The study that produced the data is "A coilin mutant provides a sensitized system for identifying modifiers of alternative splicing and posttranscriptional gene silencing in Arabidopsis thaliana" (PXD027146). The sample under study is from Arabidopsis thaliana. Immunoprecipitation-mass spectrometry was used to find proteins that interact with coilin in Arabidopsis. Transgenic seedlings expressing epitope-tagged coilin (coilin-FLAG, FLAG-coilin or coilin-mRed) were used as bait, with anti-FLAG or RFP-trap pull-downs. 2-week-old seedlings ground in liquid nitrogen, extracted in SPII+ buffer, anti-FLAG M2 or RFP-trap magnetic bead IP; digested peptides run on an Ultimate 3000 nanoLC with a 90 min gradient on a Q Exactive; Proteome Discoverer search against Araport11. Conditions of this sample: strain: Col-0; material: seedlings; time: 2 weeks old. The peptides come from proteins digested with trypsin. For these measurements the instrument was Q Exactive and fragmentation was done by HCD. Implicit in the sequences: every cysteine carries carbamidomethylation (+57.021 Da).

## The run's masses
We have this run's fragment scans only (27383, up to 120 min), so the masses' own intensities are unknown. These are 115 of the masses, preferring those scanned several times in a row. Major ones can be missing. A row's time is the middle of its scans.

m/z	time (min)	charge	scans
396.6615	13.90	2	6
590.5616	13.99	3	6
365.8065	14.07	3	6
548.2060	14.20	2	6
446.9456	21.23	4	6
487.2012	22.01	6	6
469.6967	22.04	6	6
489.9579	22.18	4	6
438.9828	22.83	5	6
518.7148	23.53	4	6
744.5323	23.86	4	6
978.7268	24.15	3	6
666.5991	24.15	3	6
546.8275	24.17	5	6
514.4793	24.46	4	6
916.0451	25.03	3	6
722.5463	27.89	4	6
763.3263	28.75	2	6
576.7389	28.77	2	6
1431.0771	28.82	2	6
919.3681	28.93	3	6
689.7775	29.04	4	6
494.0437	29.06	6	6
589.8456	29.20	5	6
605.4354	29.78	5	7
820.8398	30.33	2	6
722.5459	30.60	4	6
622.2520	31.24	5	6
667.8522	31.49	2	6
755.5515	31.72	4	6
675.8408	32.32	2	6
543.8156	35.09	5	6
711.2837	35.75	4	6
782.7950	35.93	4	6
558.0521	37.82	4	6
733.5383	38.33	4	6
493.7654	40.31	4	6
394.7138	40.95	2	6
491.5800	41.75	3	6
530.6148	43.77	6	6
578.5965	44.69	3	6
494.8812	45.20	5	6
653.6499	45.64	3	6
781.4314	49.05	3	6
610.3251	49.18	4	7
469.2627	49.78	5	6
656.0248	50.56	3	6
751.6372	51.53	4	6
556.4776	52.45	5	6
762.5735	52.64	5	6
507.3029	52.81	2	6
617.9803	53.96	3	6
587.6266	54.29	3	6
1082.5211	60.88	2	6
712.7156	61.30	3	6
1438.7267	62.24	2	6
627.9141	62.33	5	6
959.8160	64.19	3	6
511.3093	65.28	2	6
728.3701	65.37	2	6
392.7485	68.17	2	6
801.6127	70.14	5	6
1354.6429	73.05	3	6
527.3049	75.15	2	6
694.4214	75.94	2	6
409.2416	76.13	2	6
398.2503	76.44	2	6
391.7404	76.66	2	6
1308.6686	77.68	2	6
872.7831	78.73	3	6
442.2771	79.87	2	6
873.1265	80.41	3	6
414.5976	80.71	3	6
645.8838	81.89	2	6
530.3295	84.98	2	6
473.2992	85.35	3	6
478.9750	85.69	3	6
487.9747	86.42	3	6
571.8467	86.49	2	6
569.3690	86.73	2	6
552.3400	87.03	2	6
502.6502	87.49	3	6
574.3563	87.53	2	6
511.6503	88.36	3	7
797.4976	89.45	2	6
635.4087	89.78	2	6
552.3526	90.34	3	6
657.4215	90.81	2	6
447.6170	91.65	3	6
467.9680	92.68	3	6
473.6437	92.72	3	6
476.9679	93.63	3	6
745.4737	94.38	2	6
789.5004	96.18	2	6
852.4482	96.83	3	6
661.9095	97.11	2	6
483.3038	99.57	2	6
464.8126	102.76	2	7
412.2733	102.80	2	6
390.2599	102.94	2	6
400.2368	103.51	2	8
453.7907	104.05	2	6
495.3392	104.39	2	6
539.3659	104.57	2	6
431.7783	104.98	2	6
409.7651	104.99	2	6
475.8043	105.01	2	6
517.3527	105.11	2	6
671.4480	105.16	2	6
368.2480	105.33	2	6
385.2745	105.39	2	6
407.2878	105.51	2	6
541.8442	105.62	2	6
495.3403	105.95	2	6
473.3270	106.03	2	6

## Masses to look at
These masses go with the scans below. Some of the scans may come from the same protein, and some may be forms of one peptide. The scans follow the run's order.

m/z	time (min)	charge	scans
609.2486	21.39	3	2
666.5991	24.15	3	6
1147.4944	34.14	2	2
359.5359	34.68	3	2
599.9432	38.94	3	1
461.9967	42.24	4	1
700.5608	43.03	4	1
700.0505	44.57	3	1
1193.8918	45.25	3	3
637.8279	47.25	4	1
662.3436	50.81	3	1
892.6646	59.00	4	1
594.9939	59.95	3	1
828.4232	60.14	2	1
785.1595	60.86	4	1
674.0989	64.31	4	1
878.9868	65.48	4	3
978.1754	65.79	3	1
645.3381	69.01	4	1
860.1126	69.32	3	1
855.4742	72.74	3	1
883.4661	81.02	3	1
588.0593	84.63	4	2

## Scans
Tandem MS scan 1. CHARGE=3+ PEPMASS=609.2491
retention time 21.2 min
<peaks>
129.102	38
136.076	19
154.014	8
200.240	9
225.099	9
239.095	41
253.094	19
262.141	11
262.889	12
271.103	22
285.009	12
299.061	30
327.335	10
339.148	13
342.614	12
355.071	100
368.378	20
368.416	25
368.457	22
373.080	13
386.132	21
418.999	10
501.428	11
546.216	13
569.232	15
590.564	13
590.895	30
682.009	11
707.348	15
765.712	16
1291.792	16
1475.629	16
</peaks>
Top hit: unknown

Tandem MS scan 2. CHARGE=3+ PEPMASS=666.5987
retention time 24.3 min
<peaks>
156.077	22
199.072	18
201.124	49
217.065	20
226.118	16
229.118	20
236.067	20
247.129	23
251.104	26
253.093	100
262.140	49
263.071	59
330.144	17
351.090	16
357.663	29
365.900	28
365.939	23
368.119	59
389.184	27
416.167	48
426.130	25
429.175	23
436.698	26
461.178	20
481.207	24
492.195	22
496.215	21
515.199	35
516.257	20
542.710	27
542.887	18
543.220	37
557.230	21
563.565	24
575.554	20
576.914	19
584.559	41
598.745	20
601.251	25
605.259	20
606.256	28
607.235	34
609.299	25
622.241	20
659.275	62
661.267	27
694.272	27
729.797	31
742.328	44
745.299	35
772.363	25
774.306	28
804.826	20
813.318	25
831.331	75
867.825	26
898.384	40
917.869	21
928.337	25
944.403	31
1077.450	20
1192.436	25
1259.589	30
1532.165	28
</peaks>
Top hit: none found

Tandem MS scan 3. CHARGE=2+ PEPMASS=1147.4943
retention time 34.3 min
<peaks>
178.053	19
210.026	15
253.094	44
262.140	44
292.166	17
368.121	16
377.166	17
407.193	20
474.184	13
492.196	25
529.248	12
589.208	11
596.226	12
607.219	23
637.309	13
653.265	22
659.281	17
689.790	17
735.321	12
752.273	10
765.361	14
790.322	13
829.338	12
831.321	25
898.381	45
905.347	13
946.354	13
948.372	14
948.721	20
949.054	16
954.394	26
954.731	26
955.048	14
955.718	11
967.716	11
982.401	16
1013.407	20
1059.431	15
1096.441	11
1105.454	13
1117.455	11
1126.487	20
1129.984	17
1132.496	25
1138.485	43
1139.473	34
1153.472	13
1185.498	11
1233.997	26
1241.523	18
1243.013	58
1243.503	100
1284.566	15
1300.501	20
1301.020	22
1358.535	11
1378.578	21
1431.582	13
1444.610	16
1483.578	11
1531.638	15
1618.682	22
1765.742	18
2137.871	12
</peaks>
Top hit: SGGGGGRFSSCGGGGGSFGAGGGFGSR
How sure: 0.90
Protein: Keratin, type II cytoskeletal 1 (KRT1, P04264, Homo sapiens) (or a close relative), a common contaminant
What each peak is:
| m/z | ion |
|---|---|
| 529.25 | b7+ |
| 637.31 | y7+ |
| 659.28 | b8-NH3+ |
| 765.36 | y9+ |
| 829.34 | b20++ |
| 1138.49 | prec-H2O++ |
| 1284.57 | y16+ |
| 1444.61 | y17+ |
| 1531.64 | y18+ |
| 1618.68 | y19+ |
| 1765.74 | y20+ |

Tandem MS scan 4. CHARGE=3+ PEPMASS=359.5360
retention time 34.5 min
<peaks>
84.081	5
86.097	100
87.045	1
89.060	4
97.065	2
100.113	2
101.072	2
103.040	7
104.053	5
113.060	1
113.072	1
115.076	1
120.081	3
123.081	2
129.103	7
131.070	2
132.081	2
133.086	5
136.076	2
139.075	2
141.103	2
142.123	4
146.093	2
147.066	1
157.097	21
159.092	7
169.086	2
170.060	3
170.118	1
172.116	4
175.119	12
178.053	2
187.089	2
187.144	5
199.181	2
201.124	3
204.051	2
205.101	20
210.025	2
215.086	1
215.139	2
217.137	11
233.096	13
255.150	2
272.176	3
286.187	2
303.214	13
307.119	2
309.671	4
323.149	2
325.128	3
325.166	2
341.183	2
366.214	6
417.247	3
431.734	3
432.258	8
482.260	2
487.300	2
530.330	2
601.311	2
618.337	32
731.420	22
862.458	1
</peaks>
Top hit: ITMIWEKR
How sure: 0.99
Protein: AT4G23670 protein (At4g23670, Q9SUR0)
What each peak is:
| m/z | ion |
|---|---|
| 84.08 | Imm-K-NH3 |
| 86.10 | Imm-L/I |
| 104.05 | Imm-M |
| 159.09 | Imm-W |
| 175.12 | y1+ |
| 187.14 | a2+ |
| 205.10 | TM-CO internal |
| 215.09 | TM-H2O internal |
| 215.14 | b2+ |
| 233.10 | TM internal |
| 286.19 | y2-NH3+ |
| 303.21 | y2+ |
| 309.67 | y4++ |
| 366.21 | y5++ |
| 431.73 | y6++ |
| 432.26 | y3+ |
| 482.26 | y7++ |
| 601.31 | y4-NH3+ |
| 618.34 | y4+ |
| 731.42 | y5+ |
| 862.46 | y6+ |

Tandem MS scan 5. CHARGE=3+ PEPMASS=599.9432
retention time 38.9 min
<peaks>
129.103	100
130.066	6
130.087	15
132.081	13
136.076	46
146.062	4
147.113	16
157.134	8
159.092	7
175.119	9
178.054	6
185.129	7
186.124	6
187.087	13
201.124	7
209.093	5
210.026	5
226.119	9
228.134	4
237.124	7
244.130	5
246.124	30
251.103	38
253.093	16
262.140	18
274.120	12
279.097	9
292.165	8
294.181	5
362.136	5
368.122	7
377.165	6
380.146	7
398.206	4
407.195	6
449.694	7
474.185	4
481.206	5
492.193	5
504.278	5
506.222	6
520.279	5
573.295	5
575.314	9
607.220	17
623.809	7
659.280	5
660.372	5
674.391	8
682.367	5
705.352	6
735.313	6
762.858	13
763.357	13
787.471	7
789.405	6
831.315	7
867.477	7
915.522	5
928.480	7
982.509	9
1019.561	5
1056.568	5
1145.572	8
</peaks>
Top hit: SWDYTYDGKKEMFK
How sure: 0.99
Protein: AT4G23670 protein (At4g23670, Q9SUR0)
What each peak is:
| m/z | ion |
|---|---|
| 129.10 | y1-H2O+ |
| 130.09 | y1-NH3+ |
| 136.08 | Imm-Y |
| 147.11 | y1+ |
| 159.09 | Imm-W |
| 246.12 | a2+ |
| 274.12 | b2+ |
| 294.18 | y2+ |
| 362.14 | DYT-H2O internal |
| 380.15 | DYT internal |
| 573.30 | y9++ |
| 623.81 | y10++ |
| 682.37 | y5+ |
| 705.35 | y11++ |
| 762.86 | y12++ |
| 763.36 | y12++ 13C |
| 867.48 | y7+ |
| 982.51 | y8+ |
| 1145.57 | y9+ |

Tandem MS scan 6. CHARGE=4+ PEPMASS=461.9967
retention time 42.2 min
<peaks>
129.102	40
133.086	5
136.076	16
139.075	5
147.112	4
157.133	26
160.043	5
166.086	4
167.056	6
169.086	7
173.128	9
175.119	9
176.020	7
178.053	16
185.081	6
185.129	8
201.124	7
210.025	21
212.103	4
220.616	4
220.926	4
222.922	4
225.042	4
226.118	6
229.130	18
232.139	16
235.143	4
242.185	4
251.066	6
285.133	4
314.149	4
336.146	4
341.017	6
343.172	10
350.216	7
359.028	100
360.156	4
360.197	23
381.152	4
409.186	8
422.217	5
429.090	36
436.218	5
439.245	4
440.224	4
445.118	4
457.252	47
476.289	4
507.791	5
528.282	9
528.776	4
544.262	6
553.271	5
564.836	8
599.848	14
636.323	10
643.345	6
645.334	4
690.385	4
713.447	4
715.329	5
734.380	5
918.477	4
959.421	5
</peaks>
Top hit: AIKYVDVEHFSVPQGR
How sure: 0.99
Protein: BIIDXI-like protein At5g11420 (At5g11420, Q9LYE7)
What each peak is:
| m/z | ion |
|---|---|
| 136.08 | Imm-Y |
| 157.13 | a2+ |
| 175.12 | y1+ |
| 185.13 | b2+ |
| 220.62 | y4-NH3++ |
| 229.13 | y4++ |
| 232.14 | y2+ |
| 343.17 | y3-NH3+ |
| 360.20 | y3+ |
| 439.25 | y4-H2O+ |
| 440.22 | y4-NH3+ |
| 457.25 | y4+ |
| 476.29 | b4+ |
| 528.28 | b9++ |
| 636.32 | b11-H2O++ |
| 643.35 | y6+ |
| 645.33 | b11++ |
| 690.39 | b6+ |
| 734.38 | b13-H2O++ |
| 918.48 | b8+ |

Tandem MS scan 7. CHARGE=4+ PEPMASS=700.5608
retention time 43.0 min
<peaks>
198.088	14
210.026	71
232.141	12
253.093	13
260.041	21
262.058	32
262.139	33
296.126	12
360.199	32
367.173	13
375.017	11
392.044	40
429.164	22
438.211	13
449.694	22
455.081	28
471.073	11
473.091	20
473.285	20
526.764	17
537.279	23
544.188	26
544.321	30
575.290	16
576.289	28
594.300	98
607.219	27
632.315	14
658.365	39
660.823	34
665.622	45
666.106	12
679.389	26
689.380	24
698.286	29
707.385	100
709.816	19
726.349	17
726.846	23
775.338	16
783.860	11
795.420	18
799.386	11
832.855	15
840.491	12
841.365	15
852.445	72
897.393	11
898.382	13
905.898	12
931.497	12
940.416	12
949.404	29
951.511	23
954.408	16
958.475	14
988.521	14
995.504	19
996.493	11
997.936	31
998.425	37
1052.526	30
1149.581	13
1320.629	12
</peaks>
Top hit: not identified

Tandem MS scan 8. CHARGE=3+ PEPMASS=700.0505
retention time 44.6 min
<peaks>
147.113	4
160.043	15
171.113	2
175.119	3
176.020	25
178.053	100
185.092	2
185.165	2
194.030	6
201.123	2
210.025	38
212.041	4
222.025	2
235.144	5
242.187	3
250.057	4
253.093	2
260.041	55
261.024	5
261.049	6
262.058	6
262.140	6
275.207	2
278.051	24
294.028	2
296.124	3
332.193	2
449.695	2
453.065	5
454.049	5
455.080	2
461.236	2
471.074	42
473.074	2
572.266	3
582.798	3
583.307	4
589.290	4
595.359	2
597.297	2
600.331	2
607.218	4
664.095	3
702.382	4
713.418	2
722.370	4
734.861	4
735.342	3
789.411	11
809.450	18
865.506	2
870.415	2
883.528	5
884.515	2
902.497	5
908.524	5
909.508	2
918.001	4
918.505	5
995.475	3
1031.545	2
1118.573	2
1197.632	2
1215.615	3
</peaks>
Top hit: AVLKIGATEPSELSIQENAK
How sure: 0.90
Protein: Fructose-bisphosphate aldolase 5, cytosolic (FBA5, O65581)
What each peak is:
| m/z | ion |
|---|---|
| 147.11 | y1+ |
| 171.11 | b2+ |
| 201.12 | y2-NH3+ |
| 332.19 | y3+ |
| 461.24 | y4+ |
| 572.27 | y5-NH3+ |
| 589.29 | y5+ |
| 702.38 | y6+ |
| 789.41 | y7+ |
| 865.51 | b9-H2O+ |
| 883.53 | b9+ |
| 902.50 | y8+ |
| 1031.55 | y9+ |
| 1118.57 | y10+ |
| 1215.62 | y11+ |

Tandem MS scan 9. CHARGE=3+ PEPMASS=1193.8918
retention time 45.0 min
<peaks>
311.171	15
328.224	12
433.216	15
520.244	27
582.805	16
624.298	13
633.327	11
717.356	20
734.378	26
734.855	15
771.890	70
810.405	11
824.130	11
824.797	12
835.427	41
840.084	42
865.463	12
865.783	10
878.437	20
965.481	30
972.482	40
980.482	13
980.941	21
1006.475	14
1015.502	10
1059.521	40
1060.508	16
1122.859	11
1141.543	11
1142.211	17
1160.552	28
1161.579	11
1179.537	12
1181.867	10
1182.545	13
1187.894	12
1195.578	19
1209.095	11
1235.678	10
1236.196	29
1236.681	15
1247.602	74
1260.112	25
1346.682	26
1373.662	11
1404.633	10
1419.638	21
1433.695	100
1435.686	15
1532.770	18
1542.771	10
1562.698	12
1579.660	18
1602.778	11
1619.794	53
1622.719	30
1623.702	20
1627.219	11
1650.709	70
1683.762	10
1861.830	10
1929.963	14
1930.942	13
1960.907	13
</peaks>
Top hit: TLLEGEESRMSGECAPNVSVSVSTSHTTISGGGSR
How sure: 0.99
Protein: Keratin, type II cytoskeletal 1 (KRT1, P04264, Homo sapiens) (or a close relative), a common contaminant
What each peak is:
| m/z | ion |
|---|---|
| 311.17 | PNV internal |
| 328.22 | b3+ |
| 433.22 | y5+ |
| 520.24 | y6+ |
| 624.30 | y13++ |
| 633.33 | y7+ |
| 717.36 | y15++ |
| 734.38 | y8+ |
| 810.41 | y17++ |
| 835.43 | y9+ |
| 965.48 | y20++ |
| 972.48 | y10+ |
| 980.94 | b18++ |
| 1015.50 | b9+ |
| 1059.52 | y11+ |
| 1160.55 | y12+ |
| 1187.89 | prec-H2O+++ |
| 1247.60 | y13+ |
| 1346.68 | y14+ |
| 1404.63 | y28++ |
| 1419.64 | b13+ |
| 1433.70 | y15+ |
| 1532.77 | y16+ |
| 1579.66 | b14+ |
| 1602.78 | y17-NH3+ |
| 1619.79 | y17+ |
| 1622.72 | b32-NH3++ |
| 1650.71 | b15+ |
| 1861.83 | b17+ |
| 1929.96 | y20+ |
| 1960.91 | b18+ |

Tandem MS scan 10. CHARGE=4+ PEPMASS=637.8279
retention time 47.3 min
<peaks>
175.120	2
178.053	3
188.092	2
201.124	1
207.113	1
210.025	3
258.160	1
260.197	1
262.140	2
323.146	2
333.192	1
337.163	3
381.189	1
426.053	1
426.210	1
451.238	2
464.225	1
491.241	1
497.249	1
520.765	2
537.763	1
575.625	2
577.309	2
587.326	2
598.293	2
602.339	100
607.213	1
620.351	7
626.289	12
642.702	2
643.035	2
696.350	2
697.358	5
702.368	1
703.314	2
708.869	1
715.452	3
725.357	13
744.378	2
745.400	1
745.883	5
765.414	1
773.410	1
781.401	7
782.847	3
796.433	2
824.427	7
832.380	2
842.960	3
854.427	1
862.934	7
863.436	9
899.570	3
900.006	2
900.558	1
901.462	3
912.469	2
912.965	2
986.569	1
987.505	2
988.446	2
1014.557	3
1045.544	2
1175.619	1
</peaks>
Top hit: RPGDAEVVYASTEKAERELNWK
How sure: 0.99
Protein: UDP-glucose 4-epimerase 2 (UGE2, Q9T0A7)
What each peak is:
| m/z | ion |
|---|---|
| 333.19 | y2+ |
| 426.21 | b4+ |
| 497.25 | b5+ |
| 520.77 | b10-H2O++ |
| 575.63 | y14+++ |
| 587.33 | y9++ |
| 598.29 | a6+ |
| 626.29 | b6+ |
| 702.37 | y11++ |
| 725.36 | b7+ |
| 745.88 | y12++ |
| 781.40 | y13++ |
| 796.43 | a8+ |
| 824.43 | b8+ |
| 854.43 | y14-NH3++ |
| 862.93 | y14++ |
| 863.44 | y14++ 13C |
| 912.47 | y15++ |
| 912.97 | y15++ 13C |
| 1045.54 | y8+ |

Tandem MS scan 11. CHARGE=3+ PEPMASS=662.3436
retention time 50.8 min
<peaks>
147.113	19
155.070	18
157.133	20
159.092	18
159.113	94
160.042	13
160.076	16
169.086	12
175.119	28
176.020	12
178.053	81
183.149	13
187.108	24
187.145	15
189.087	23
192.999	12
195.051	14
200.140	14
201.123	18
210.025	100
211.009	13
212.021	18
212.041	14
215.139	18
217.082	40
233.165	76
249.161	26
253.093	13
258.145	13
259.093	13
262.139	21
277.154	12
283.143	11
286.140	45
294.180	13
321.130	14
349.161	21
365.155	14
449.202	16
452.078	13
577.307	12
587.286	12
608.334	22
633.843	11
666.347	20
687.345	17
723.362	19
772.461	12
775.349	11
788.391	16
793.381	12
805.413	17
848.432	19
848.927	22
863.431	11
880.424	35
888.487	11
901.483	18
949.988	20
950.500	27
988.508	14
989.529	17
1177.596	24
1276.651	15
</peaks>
Top hit: FLDGIYVSEKSKIVEEE
How sure: 0.60
Other candidates: anything else [0.40]
Protein: Large ribosomal subunit protein uL6z/uL6y (RPL9B, P49209), if the peptide is right
What each peak is:
| m/z | ion |
|---|---|
| 233.17 | a2+ |
| 259.09 | y2-H2O+ |
| 805.41 | y14++ |
| 1177.60 | y10+ |
| 1276.65 | y11+ |

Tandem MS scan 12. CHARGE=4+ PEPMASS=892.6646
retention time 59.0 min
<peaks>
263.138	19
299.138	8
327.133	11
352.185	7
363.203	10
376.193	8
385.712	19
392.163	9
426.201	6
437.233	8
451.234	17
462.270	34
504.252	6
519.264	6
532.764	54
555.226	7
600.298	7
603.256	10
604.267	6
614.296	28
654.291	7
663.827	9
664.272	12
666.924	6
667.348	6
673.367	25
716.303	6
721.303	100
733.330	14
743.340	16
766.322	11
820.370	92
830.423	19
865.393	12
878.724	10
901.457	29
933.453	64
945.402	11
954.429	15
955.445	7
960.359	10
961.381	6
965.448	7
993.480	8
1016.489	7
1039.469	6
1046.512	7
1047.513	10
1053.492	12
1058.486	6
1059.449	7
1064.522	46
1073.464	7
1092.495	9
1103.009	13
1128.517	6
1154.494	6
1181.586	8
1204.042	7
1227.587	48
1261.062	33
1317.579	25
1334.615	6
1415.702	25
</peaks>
Top hit: GASGMSKNPDFLEQVSSHFGQSDNIIVGCQSGGR via the M+1 peak
How sure: 0.75
Other candidates: GASGMSKNPDFLEQVSSHFGQSDN[+0.9840]IIVGCQSGGR [0.10]
The extra dalton could be deamidation or an isotope peak.
Protein: Thiosulfate sulfurtransferase 16, chloroplastic (STR16, Q39129)
What each peak is, taking the likeliest candidate:
| m/z | ion |
|---|---|
| 376.19 | y4+ |
| 504.25 | y5+ |
| 664.27 | y6+ |
| 716.30 | b8-NH3+ |
| 721.30 | y7+ |
| 733.33 | b8+ |
| 820.37 | y8+ |
| 878.72 | b25+++ |
| 933.45 | y9+ |
| 945.40 | b10+ |
| 1092.50 | b11+ |
| 1103.01 | b21++ |
| 1204.04 | b23++ |
| 1261.06 | b24++ |
| 1317.58 | b25++ |
| 1334.62 | b13+ |

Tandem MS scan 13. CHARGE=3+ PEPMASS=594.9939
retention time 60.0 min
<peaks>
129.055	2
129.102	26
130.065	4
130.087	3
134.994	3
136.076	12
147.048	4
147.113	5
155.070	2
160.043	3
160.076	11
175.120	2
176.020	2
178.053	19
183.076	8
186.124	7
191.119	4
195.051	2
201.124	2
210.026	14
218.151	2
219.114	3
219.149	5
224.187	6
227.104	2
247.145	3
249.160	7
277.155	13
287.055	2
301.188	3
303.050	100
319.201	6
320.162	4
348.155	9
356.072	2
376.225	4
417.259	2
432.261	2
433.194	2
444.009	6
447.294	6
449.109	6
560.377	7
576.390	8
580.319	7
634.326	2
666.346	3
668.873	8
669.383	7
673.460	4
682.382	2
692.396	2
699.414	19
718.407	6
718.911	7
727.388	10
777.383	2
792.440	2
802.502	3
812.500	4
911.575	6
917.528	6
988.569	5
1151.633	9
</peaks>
Top hit: [+42.0106]-SAFVGKYADELIKTAK
How sure: 0.99
Protein: Fructose-bisphosphate aldolase 5, cytosolic (FBA5, O65581)
What each peak is:
| m/z | ion |
|---|---|
| 129.10 | y1-H2O+ |
| 130.09 | y1-NH3+ |
| 136.08 | Imm-Y |
| 147.11 | y1+ |
| 183.08 | b2-H2O+ |
| 201.12 | y2-NH3+ |
| 218.15 | y2+ |
| 301.19 | y3-H2O+ |
| 319.20 | y3+ |
| 320.16 | a3+ |
| 348.16 | b3+ |
| 432.26 | FVGK internal |
| 447.29 | y4+ |
| 560.38 | y5+ |
| 668.87 | y12++ |
| 673.46 | y6+ |
| 718.41 | y13++ |
| 718.91 | y13++ 13C |
| 777.38 | b7-H2O+ |
| 802.50 | y7+ |
| 917.53 | y8+ |
| 988.57 | y9+ |
| 1151.63 | y10+ |

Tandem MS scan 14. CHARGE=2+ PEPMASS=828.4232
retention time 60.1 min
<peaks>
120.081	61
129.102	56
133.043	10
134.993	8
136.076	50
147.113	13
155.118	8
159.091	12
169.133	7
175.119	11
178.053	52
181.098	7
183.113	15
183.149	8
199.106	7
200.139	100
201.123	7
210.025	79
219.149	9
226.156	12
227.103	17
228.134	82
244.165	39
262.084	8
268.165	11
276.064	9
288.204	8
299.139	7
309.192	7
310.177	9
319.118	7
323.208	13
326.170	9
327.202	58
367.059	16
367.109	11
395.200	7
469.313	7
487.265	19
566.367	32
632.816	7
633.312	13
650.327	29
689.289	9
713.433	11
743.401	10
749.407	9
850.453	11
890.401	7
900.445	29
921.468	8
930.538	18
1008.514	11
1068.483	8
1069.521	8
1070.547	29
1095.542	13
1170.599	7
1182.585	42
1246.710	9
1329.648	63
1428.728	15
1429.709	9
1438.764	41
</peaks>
Top hit: NLVFSSSATVYGWPK
How sure: 0.99
Protein: UDP-glucose 4-epimerase 2 (UGE2, Q9T0A7)
What each peak is:
| m/z | ion |
|---|---|
| 120.08 | Imm-F |
| 129.10 | y1-H2O+ |
| 136.08 | Imm-Y |
| 147.11 | y1+ |
| 159.09 | Imm-W |
| 183.11 | TV-H2O internal |
| 200.14 | a2+ |
| 201.12 | TV internal |
| 226.16 | y2-H2O+ |
| 228.13 | b2+ |
| 244.17 | y2+ |
| 309.19 | b3-H2O+ |
| 310.18 | b3-NH3+ |
| 327.20 | b3+ |
| 487.27 | y4+ |
| 633.31 | y5-NH3+ |
| 650.33 | y5+ |
| 749.41 | y6+ |
| 850.45 | y7+ |
| 921.47 | y8+ |
| 1008.51 | y9+ |
| 1095.54 | y10+ |
| 1182.59 | y11+ |
| 1329.65 | y12+ |
| 1428.73 | y13+ |

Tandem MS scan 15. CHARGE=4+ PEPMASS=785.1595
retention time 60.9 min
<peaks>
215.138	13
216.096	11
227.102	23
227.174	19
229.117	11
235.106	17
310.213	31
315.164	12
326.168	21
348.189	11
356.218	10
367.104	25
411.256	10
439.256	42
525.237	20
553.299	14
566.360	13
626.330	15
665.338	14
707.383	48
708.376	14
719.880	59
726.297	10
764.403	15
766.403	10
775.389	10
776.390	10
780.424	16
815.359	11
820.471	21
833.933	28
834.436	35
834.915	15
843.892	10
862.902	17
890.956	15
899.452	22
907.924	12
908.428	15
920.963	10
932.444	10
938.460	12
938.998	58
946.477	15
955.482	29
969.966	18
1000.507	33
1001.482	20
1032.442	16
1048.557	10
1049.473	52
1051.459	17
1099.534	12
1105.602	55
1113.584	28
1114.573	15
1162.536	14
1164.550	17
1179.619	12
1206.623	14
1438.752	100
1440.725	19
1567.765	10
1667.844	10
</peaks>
Top hit: YAIICQENGLVPIVEPEVLTDGSHDIKK
How sure: 0.90
Protein: Fructose-bisphosphate aldolase 5, cytosolic (FBA5, O65581)
What each peak is:
| m/z | ion |
|---|---|
| 235.11 | b2+ |
| 310.21 | LVP internal |
| 326.17 | VEP internal |
| 348.19 | b3+ |
| 439.26 | PIVE internal |
| 626.33 | y17+++ |
| 719.88 | y13++ |
| 766.40 | y7-H2O+ |
| 775.39 | y14-H2O++ |
| 833.93 | y15++ |
| 834.44 | y15++ 13C |
| 899.45 | y8+ |
| 939.00 | y17++ |
| 1000.51 | y9+ |
| 1032.44 | b9-NH3+ |
| 1049.47 | b9+ |
| 1113.58 | y10+ |
| 1162.54 | b10+ |
| 1438.75 | y13+ |
| 1567.77 | y14+ |

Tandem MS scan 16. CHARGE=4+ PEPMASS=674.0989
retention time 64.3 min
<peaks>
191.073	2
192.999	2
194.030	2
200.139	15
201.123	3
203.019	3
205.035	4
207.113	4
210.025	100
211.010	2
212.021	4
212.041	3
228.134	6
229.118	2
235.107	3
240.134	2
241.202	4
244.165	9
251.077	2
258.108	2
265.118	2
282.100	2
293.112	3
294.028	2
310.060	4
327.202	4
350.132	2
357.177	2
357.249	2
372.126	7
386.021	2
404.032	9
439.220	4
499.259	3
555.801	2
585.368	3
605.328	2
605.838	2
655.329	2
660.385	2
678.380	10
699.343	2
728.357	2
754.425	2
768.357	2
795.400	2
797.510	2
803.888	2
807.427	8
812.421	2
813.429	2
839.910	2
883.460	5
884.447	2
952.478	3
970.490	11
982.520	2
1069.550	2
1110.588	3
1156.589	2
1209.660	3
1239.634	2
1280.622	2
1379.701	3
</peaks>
Top hit: NIVEQAAIRDVQEASVYEGYTLPK
How sure: 0.99
Protein: Small ribosomal subunit protein eS26y (RPS26A, P49206) (or a close relative)
What each peak is:
| m/z | ion |
|---|---|
| 200.14 | a2+ |
| 228.13 | b2+ |
| 244.17 | y2+ |
| 327.20 | b3+ |
| 350.13 | YEG internal |
| 357.18 | VEQ internal |
| 357.25 | y3+ |
| 439.22 | b4-NH3+ |
| 499.26 | RDVQ internal |
| 555.80 | b10++ |
| 605.33 | b11++ |
| 678.38 | y6+ |
| 807.43 | y7+ |
| 952.48 | y8-H2O+ |
| 970.49 | y8+ |
| 1069.55 | y9+ |
| 1110.59 | b10+ |
| 1156.59 | y10+ |
| 1209.66 | b11+ |

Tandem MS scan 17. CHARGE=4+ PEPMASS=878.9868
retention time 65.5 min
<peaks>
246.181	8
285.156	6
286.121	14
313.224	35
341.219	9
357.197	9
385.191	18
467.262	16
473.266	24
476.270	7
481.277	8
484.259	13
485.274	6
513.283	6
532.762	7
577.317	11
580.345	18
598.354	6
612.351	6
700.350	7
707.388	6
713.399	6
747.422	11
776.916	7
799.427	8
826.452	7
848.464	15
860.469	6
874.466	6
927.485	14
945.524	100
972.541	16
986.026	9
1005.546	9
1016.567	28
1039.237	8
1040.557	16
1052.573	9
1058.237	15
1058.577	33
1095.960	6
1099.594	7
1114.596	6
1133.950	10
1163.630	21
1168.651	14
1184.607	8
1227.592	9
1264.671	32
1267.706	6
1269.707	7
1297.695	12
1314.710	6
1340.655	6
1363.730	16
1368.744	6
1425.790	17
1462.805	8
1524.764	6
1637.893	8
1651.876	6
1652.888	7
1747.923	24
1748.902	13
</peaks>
Top hit: IGGIGTVPVGRVETGMIKPGMVVTFAPTGLTTEVK
How sure: 0.99
Protein: Elongation factor 1-alpha 1 (A1, P0DH99)
What each peak is:
| m/z | ion |
|---|---|
| 246.18 | y2+ |
| 285.16 | GGIG internal |
| 286.12 | PGM internal |
| 313.22 | a4+ |
| 341.22 | b4+ |
| 385.19 | PGMV internal |
| 473.27 | y9++ |
| 476.27 | y4+ |
| 481.28 | b6-H2O+ |
| 484.26 | PGMVV internal |
| 577.32 | y5+ |
| 580.35 | b7-H2O+ |
| 598.35 | b7+ |
| 707.39 | y20+++ |
| 747.42 | y7+ |
| 848.46 | y8+ |
| 874.47 | y17++ |
| 945.52 | y9+ |
| 972.54 | y28+++ |
| 1005.55 | y29+++ |
| 1016.57 | y10+ |
| 1039.24 | y30+++ |
| 1058.24 | y31+++ |
| 1058.58 | y31+++ 13C |
| 1133.95 | y34+++ |
| 1163.63 | y11+ |
| 1264.67 | y12+ |
| 1363.73 | y13+ |
| 1462.81 | y14+ |
| 1637.89 | b17+ |
| 1747.92 | y17+ |

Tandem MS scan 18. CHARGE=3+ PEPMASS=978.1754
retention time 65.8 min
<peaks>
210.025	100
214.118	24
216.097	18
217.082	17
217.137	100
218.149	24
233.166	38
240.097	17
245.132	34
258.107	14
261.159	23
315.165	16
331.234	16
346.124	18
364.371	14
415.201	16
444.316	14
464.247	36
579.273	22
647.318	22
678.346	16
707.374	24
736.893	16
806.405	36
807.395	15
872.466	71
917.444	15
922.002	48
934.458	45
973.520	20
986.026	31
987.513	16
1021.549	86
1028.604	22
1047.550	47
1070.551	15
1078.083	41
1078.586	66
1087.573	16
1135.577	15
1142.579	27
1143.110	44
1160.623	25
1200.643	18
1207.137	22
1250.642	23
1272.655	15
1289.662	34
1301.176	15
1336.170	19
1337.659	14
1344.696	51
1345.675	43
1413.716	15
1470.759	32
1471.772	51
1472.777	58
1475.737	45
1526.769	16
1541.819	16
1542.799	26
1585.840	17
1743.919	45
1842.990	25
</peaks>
Top hit: MISTSEEIAQVGTISANGDREIGELIAK
How sure: 0.90
Protein: Chaperonin CPN60-like 1, mitochondrial (At2g33210, Q8L7B5)
What each peak is:
| m/z | ion |
|---|---|
| 217.08 | SE internal |
| 217.14 | a2+ |
| 218.15 | y2+ |
| 245.13 | b2+ |
| 331.23 | y3+ |
| 346.12 | SEE internal |
| 415.20 | b4-H2O+ |
| 444.32 | y4+ |
| 736.89 | y14++ |
| 872.47 | y17++ |
| 922.00 | y18++ |
| 986.03 | y19++ |
| 1021.55 | y20++ |
| 1028.60 | y9+ |
| 1078.08 | y21++ |
| 1078.59 | y21++ 13C |
| 1200.64 | y11+ |
| 1207.14 | y23++ |
| 1250.64 | y24++ |
| 1301.18 | y25++ |
| 1336.17 | y26-NH3++ |
| 1344.70 | y26++ |
| 1472.78 | y14+ |
| 1585.84 | y15+ |
| 1743.92 | y17+ |
| 1842.99 | y18+ |

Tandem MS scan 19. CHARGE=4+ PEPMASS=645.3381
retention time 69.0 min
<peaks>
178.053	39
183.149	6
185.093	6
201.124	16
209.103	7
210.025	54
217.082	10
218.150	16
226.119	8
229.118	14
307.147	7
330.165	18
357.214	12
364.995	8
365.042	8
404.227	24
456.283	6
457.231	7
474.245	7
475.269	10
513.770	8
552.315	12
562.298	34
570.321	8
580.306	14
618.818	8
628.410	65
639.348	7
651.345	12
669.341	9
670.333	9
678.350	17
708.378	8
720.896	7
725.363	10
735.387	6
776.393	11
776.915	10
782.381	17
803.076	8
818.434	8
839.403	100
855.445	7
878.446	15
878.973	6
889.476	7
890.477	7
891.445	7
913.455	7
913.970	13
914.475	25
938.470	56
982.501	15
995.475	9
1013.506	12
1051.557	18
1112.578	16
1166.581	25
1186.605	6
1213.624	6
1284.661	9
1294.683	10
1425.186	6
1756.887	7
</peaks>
Top hit: ATTDLLHAGFTGVKDIVGGYSAWAK
How sure: 0.99
Protein: Thiosulfate sulfurtransferase 16, chloroplastic (STR16, Q39129)
What each peak is:
| m/z | ion |
|---|---|
| 201.12 | y2-NH3+ |
| 209.10 | HA internal |
| 217.08 | TD internal |
| 218.15 | y2+ |
| 229.12 | DL internal |
| 330.17 | TDL internal |
| 357.21 | KDI internal |
| 404.23 | y3+ |
| 456.28 | VKDI internal |
| 475.27 | y4+ |
| 562.30 | y5+ |
| 725.36 | y6+ |
| 782.38 | y7+ |
| 839.40 | y8+ |
| 878.45 | y17++ |
| 890.48 | b18-NH3++ |
| 913.97 | y18++ |
| 914.48 | y18++ 13C |
| 938.47 | y9+ |
| 982.50 | y19++ |
| 1051.56 | y10+ |
| 1166.58 | y11+ |
| 1284.66 | b13+ |
| 1294.68 | y12+ |

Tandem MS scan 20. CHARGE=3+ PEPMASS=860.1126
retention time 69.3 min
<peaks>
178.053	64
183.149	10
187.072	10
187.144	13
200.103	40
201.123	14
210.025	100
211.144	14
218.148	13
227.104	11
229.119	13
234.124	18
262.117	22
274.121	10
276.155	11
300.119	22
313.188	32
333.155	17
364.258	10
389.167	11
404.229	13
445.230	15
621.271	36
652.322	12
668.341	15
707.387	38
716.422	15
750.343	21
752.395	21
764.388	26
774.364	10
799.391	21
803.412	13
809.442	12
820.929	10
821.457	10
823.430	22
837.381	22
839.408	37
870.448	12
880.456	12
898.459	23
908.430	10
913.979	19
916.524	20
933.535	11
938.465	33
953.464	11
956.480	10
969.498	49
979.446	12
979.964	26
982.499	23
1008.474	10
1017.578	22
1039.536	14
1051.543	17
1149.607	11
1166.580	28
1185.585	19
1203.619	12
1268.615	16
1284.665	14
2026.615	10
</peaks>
Same neutral mass as scan 19, at another charge and at about the same time. Recurring here: that scan's y2+, y3+, y8+, y9+, y10+, y11+, y18++ and y19++.
Top hit: ATTDLLHAGFTGVKDIVGGYSAWAK
How sure: 0.99
Protein: Thiosulfate sulfurtransferase 16, chloroplastic (STR16, Q39129)
What each peak is:
| m/z | ion |
|---|---|
| 201.12 | y2-NH3+ |
| 218.15 | y2+ |
| 389.17 | b4+ |
| 404.23 | y3+ |
| 752.40 | b7+ |
| 764.39 | b15++ |
| 820.93 | b16++ |
| 823.43 | b8+ |
| 839.41 | y8+ |
| 880.46 | b9+ |
| 913.98 | y18++ |
| 938.47 | y9+ |
| 982.50 | y19++ |
| 1051.54 | y10+ |
| 1166.58 | y11+ |
| 1185.59 | b12+ |
| 1203.62 | y23++ |
| 1284.67 | b13+ |

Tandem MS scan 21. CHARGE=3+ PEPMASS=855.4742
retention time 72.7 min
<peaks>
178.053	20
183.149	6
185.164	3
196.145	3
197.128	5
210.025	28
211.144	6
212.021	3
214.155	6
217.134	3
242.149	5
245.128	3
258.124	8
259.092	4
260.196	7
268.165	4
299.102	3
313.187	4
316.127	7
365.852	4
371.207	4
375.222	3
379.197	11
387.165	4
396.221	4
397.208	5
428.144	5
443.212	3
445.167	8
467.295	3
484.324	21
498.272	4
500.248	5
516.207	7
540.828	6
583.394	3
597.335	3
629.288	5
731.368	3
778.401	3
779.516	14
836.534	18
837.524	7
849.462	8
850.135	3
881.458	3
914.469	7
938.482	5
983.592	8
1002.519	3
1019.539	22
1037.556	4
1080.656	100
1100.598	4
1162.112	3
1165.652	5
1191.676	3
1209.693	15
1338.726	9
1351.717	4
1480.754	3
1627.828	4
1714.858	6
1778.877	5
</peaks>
Top hit: no peptide assigned

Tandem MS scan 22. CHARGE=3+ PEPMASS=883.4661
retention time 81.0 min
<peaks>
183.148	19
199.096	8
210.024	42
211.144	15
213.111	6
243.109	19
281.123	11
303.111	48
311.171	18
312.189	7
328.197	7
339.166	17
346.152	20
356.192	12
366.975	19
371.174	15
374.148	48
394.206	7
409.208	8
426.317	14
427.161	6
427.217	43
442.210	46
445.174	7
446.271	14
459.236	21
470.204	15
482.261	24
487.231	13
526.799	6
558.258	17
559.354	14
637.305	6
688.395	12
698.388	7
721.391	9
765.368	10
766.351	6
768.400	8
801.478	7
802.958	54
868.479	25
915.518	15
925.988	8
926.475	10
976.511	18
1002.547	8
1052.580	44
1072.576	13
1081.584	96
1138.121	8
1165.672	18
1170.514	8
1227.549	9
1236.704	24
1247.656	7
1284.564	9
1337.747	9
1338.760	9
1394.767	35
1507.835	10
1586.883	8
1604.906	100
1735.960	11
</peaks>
Top hit: MGNALPLTDMPLGTAIHNIEITLGR
How sure: 0.99
Protein: Large ribosomal subunit protein uL2cz/uL2cy (rpl2-A, P56791)
What each peak is:
| m/z | ion |
|---|---|
| 183.15 | LP-CO internal |
| 211.14 | LP internal |
| 243.11 | GNA internal |
| 303.11 | b3+ |
| 312.19 | PLT internal |
| 328.20 | y3-NH3+ |
| 346.15 | a4+ |
| 356.19 | GNAL internal |
| 374.15 | b4+ |
| 427.22 | PLTD internal |
| 445.17 | TDMP internal |
| 446.27 | y4+ |
| 459.24 | a5+ |
| 470.20 | b5-NH3+ |
| 487.23 | b5+ |
| 526.80 | y9++ |
| 558.26 | PLTDM internal |
| 559.35 | y5+ |
| 688.40 | y6+ |
| 801.48 | y7+ |
| 802.96 | y15++ |
| 868.48 | y16++ |
| 915.52 | y8+ |
| 925.99 | y17++ |
| 976.51 | y18++ |
| 1052.58 | y9+ |
| 1072.58 | y20-H2O++ |
| 1081.58 | y20++ |
| 1138.12 | y21++ |
| 1165.67 | y10+ |
| 1236.70 | y11+ |
| 1337.75 | y12+ |
| 1338.76 | y12+ 13C |
| 1394.77 | y13+ |
| 1507.84 | y14+ |
| 1586.88 | y15-H2O+ |
| 1604.91 | y15+ |
| 1735.96 | y16+ |

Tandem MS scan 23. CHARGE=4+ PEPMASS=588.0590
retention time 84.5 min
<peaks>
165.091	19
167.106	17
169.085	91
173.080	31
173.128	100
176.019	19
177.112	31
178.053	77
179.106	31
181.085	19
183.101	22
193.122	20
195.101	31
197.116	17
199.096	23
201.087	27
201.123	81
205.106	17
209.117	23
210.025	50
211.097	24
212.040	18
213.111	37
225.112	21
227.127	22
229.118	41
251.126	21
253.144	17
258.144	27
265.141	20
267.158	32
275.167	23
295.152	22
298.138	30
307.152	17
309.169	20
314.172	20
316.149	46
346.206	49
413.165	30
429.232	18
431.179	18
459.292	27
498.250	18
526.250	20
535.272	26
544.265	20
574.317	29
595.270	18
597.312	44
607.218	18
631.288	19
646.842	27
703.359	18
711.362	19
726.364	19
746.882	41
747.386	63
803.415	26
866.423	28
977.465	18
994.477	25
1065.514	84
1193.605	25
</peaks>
Top hit: SLDLDSIIAEVKAQYEDIAQK
How sure: 0.99
Protein: Keratin, type II cytoskeletal 1 (KRT1, P04264, Homo sapiens) (or a close relative), a common contaminant
What each peak is:
| m/z | ion |
|---|---|
| 165.09 | y3-NH3++ |
| 173.13 | a2+ |
| 201.09 | AE internal |
| 201.12 | b2+ |
| 229.12 | LD internal |
| 258.14 | y2-NH3+ |
| 275.17 | y2+ |
| 298.14 | b3-H2O+ |
| 314.17 | IAE internal |
| 316.15 | b3+ |
| 346.21 | y3+ |
| 429.23 | b4+ |
| 459.29 | y4+ |
| 498.25 | y13+++ |
| 526.25 | b5-H2O+ |
| 544.27 | b5+ |
| 574.32 | y5+ |
| 597.31 | y10++ |
| 631.29 | b6+ |
| 646.84 | y11++ |
| 703.36 | y6+ |
| 711.36 | y12++ |
| 726.36 | b7-H2O+ |
| 746.88 | y13++ |
| 747.39 | y13++ 13C |
| 803.42 | y14++ |
| 866.42 | y7+ |
| 977.47 | y8-NH3+ |
| 994.48 | y8+ |
| 1065.51 | y9+ |
| 1193.61 | y10+ |

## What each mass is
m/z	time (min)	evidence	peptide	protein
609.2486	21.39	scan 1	unknown	-
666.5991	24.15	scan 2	unknown	-
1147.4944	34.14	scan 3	SGGGGGRFSSCGGGGGSFGAGGGFGSR	KRT1 of Homo sapiens (or a close relative), a contaminant
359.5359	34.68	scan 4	ITMIWEKR	AT4G23670 protein (Q9SUR0)
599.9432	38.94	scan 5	SWDYTYDGKKEMFK	AT4G23670 protein (Q9SUR0)
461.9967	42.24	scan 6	AIKYVDVEHFSVPQGR	At5g11420
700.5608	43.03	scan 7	unknown	-
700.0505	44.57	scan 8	AVLKIGATEPSELSIQENAK	FBA5
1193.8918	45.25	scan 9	TLLEGEESRMSGECAPNVSVSVSTSHTTISGGGSR	KRT1 of Homo sapiens (or a close relative), a contaminant
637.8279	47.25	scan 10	RPGDAEVVYASTEKAERELNWK	UGE2
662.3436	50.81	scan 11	FLDGIYVSEKSKIVEEE (uncertain)	RPL9B, if the peptide is right
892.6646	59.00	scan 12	GASGMSKNPDFLEQVSSHFGQSDNIIVGCQSGGR via the M+1 peak (uncertain)	STR16
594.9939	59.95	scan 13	[+42.0106]-SAFVGKYADELIKTAK	FBA5
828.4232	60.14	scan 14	NLVFSSSATVYGWPK	UGE2
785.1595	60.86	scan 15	YAIICQENGLVPIVEPEVLTDGSHDIKK	FBA5
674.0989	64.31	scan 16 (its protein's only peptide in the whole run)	NIVEQAAIRDVQEASVYEGYTLPK	RPS26A (or a close relative) (rests on one peptide)
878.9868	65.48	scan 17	IGGIGTVPVGRVETGMIKPGMVVTFAPTGLTTEVK	A1
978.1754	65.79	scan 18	MISTSEEIAQVGTISANGDREIGELIAK	At2g33210
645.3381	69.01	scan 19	ATTDLLHAGFTGVKDIVGGYSAWAK	STR16
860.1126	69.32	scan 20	ATTDLLHAGFTGVKDIVGGYSAWAK	STR16
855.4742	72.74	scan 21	unknown	-
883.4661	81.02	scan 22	MGNALPLTDMPLGTAIHNIEITLGR	rpl2-A
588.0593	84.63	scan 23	SLDLDSIIAEVKAQYEDIAQK	KRT1 of Homo sapiens (or a close relative), a contaminant

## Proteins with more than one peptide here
- Scans 3, 9 and 23: 3 peptides of Keratin, type II cytoskeletal 1 (KRT1, P04264, Homo sapiens), a common contaminant. These scans cover residues 39-65, 344-364 and 484-518 of its 644 residues.
- Scans 4 and 5: 2 peptides of AT4G23670 protein (At4g23670, Q9SUR0). These scans cover residues 57-70 and 116-123 of its 151 residues.
- Scans 8, 13 and 15: 3 peptides of Fructose-bisphosphate aldolase 5, cytosolic (FBA5, O65581). These scans cover residues 2-17, 145-164 and 169-196 of its 358 residues.
- Scans 10 and 14: 2 peptides of UDP-glucose 4-epimerase 2 (UGE2, Q9T0A7). These scans cover residues 123-137 and 297-318 of its 350 residues.
- Scans 12, 19 and 20: 2 peptides of Thiosulfate sulfurtransferase 16, chloroplastic (STR16, Q39129). These scans cover residues 52-85 and 89-113 of its 120 residues.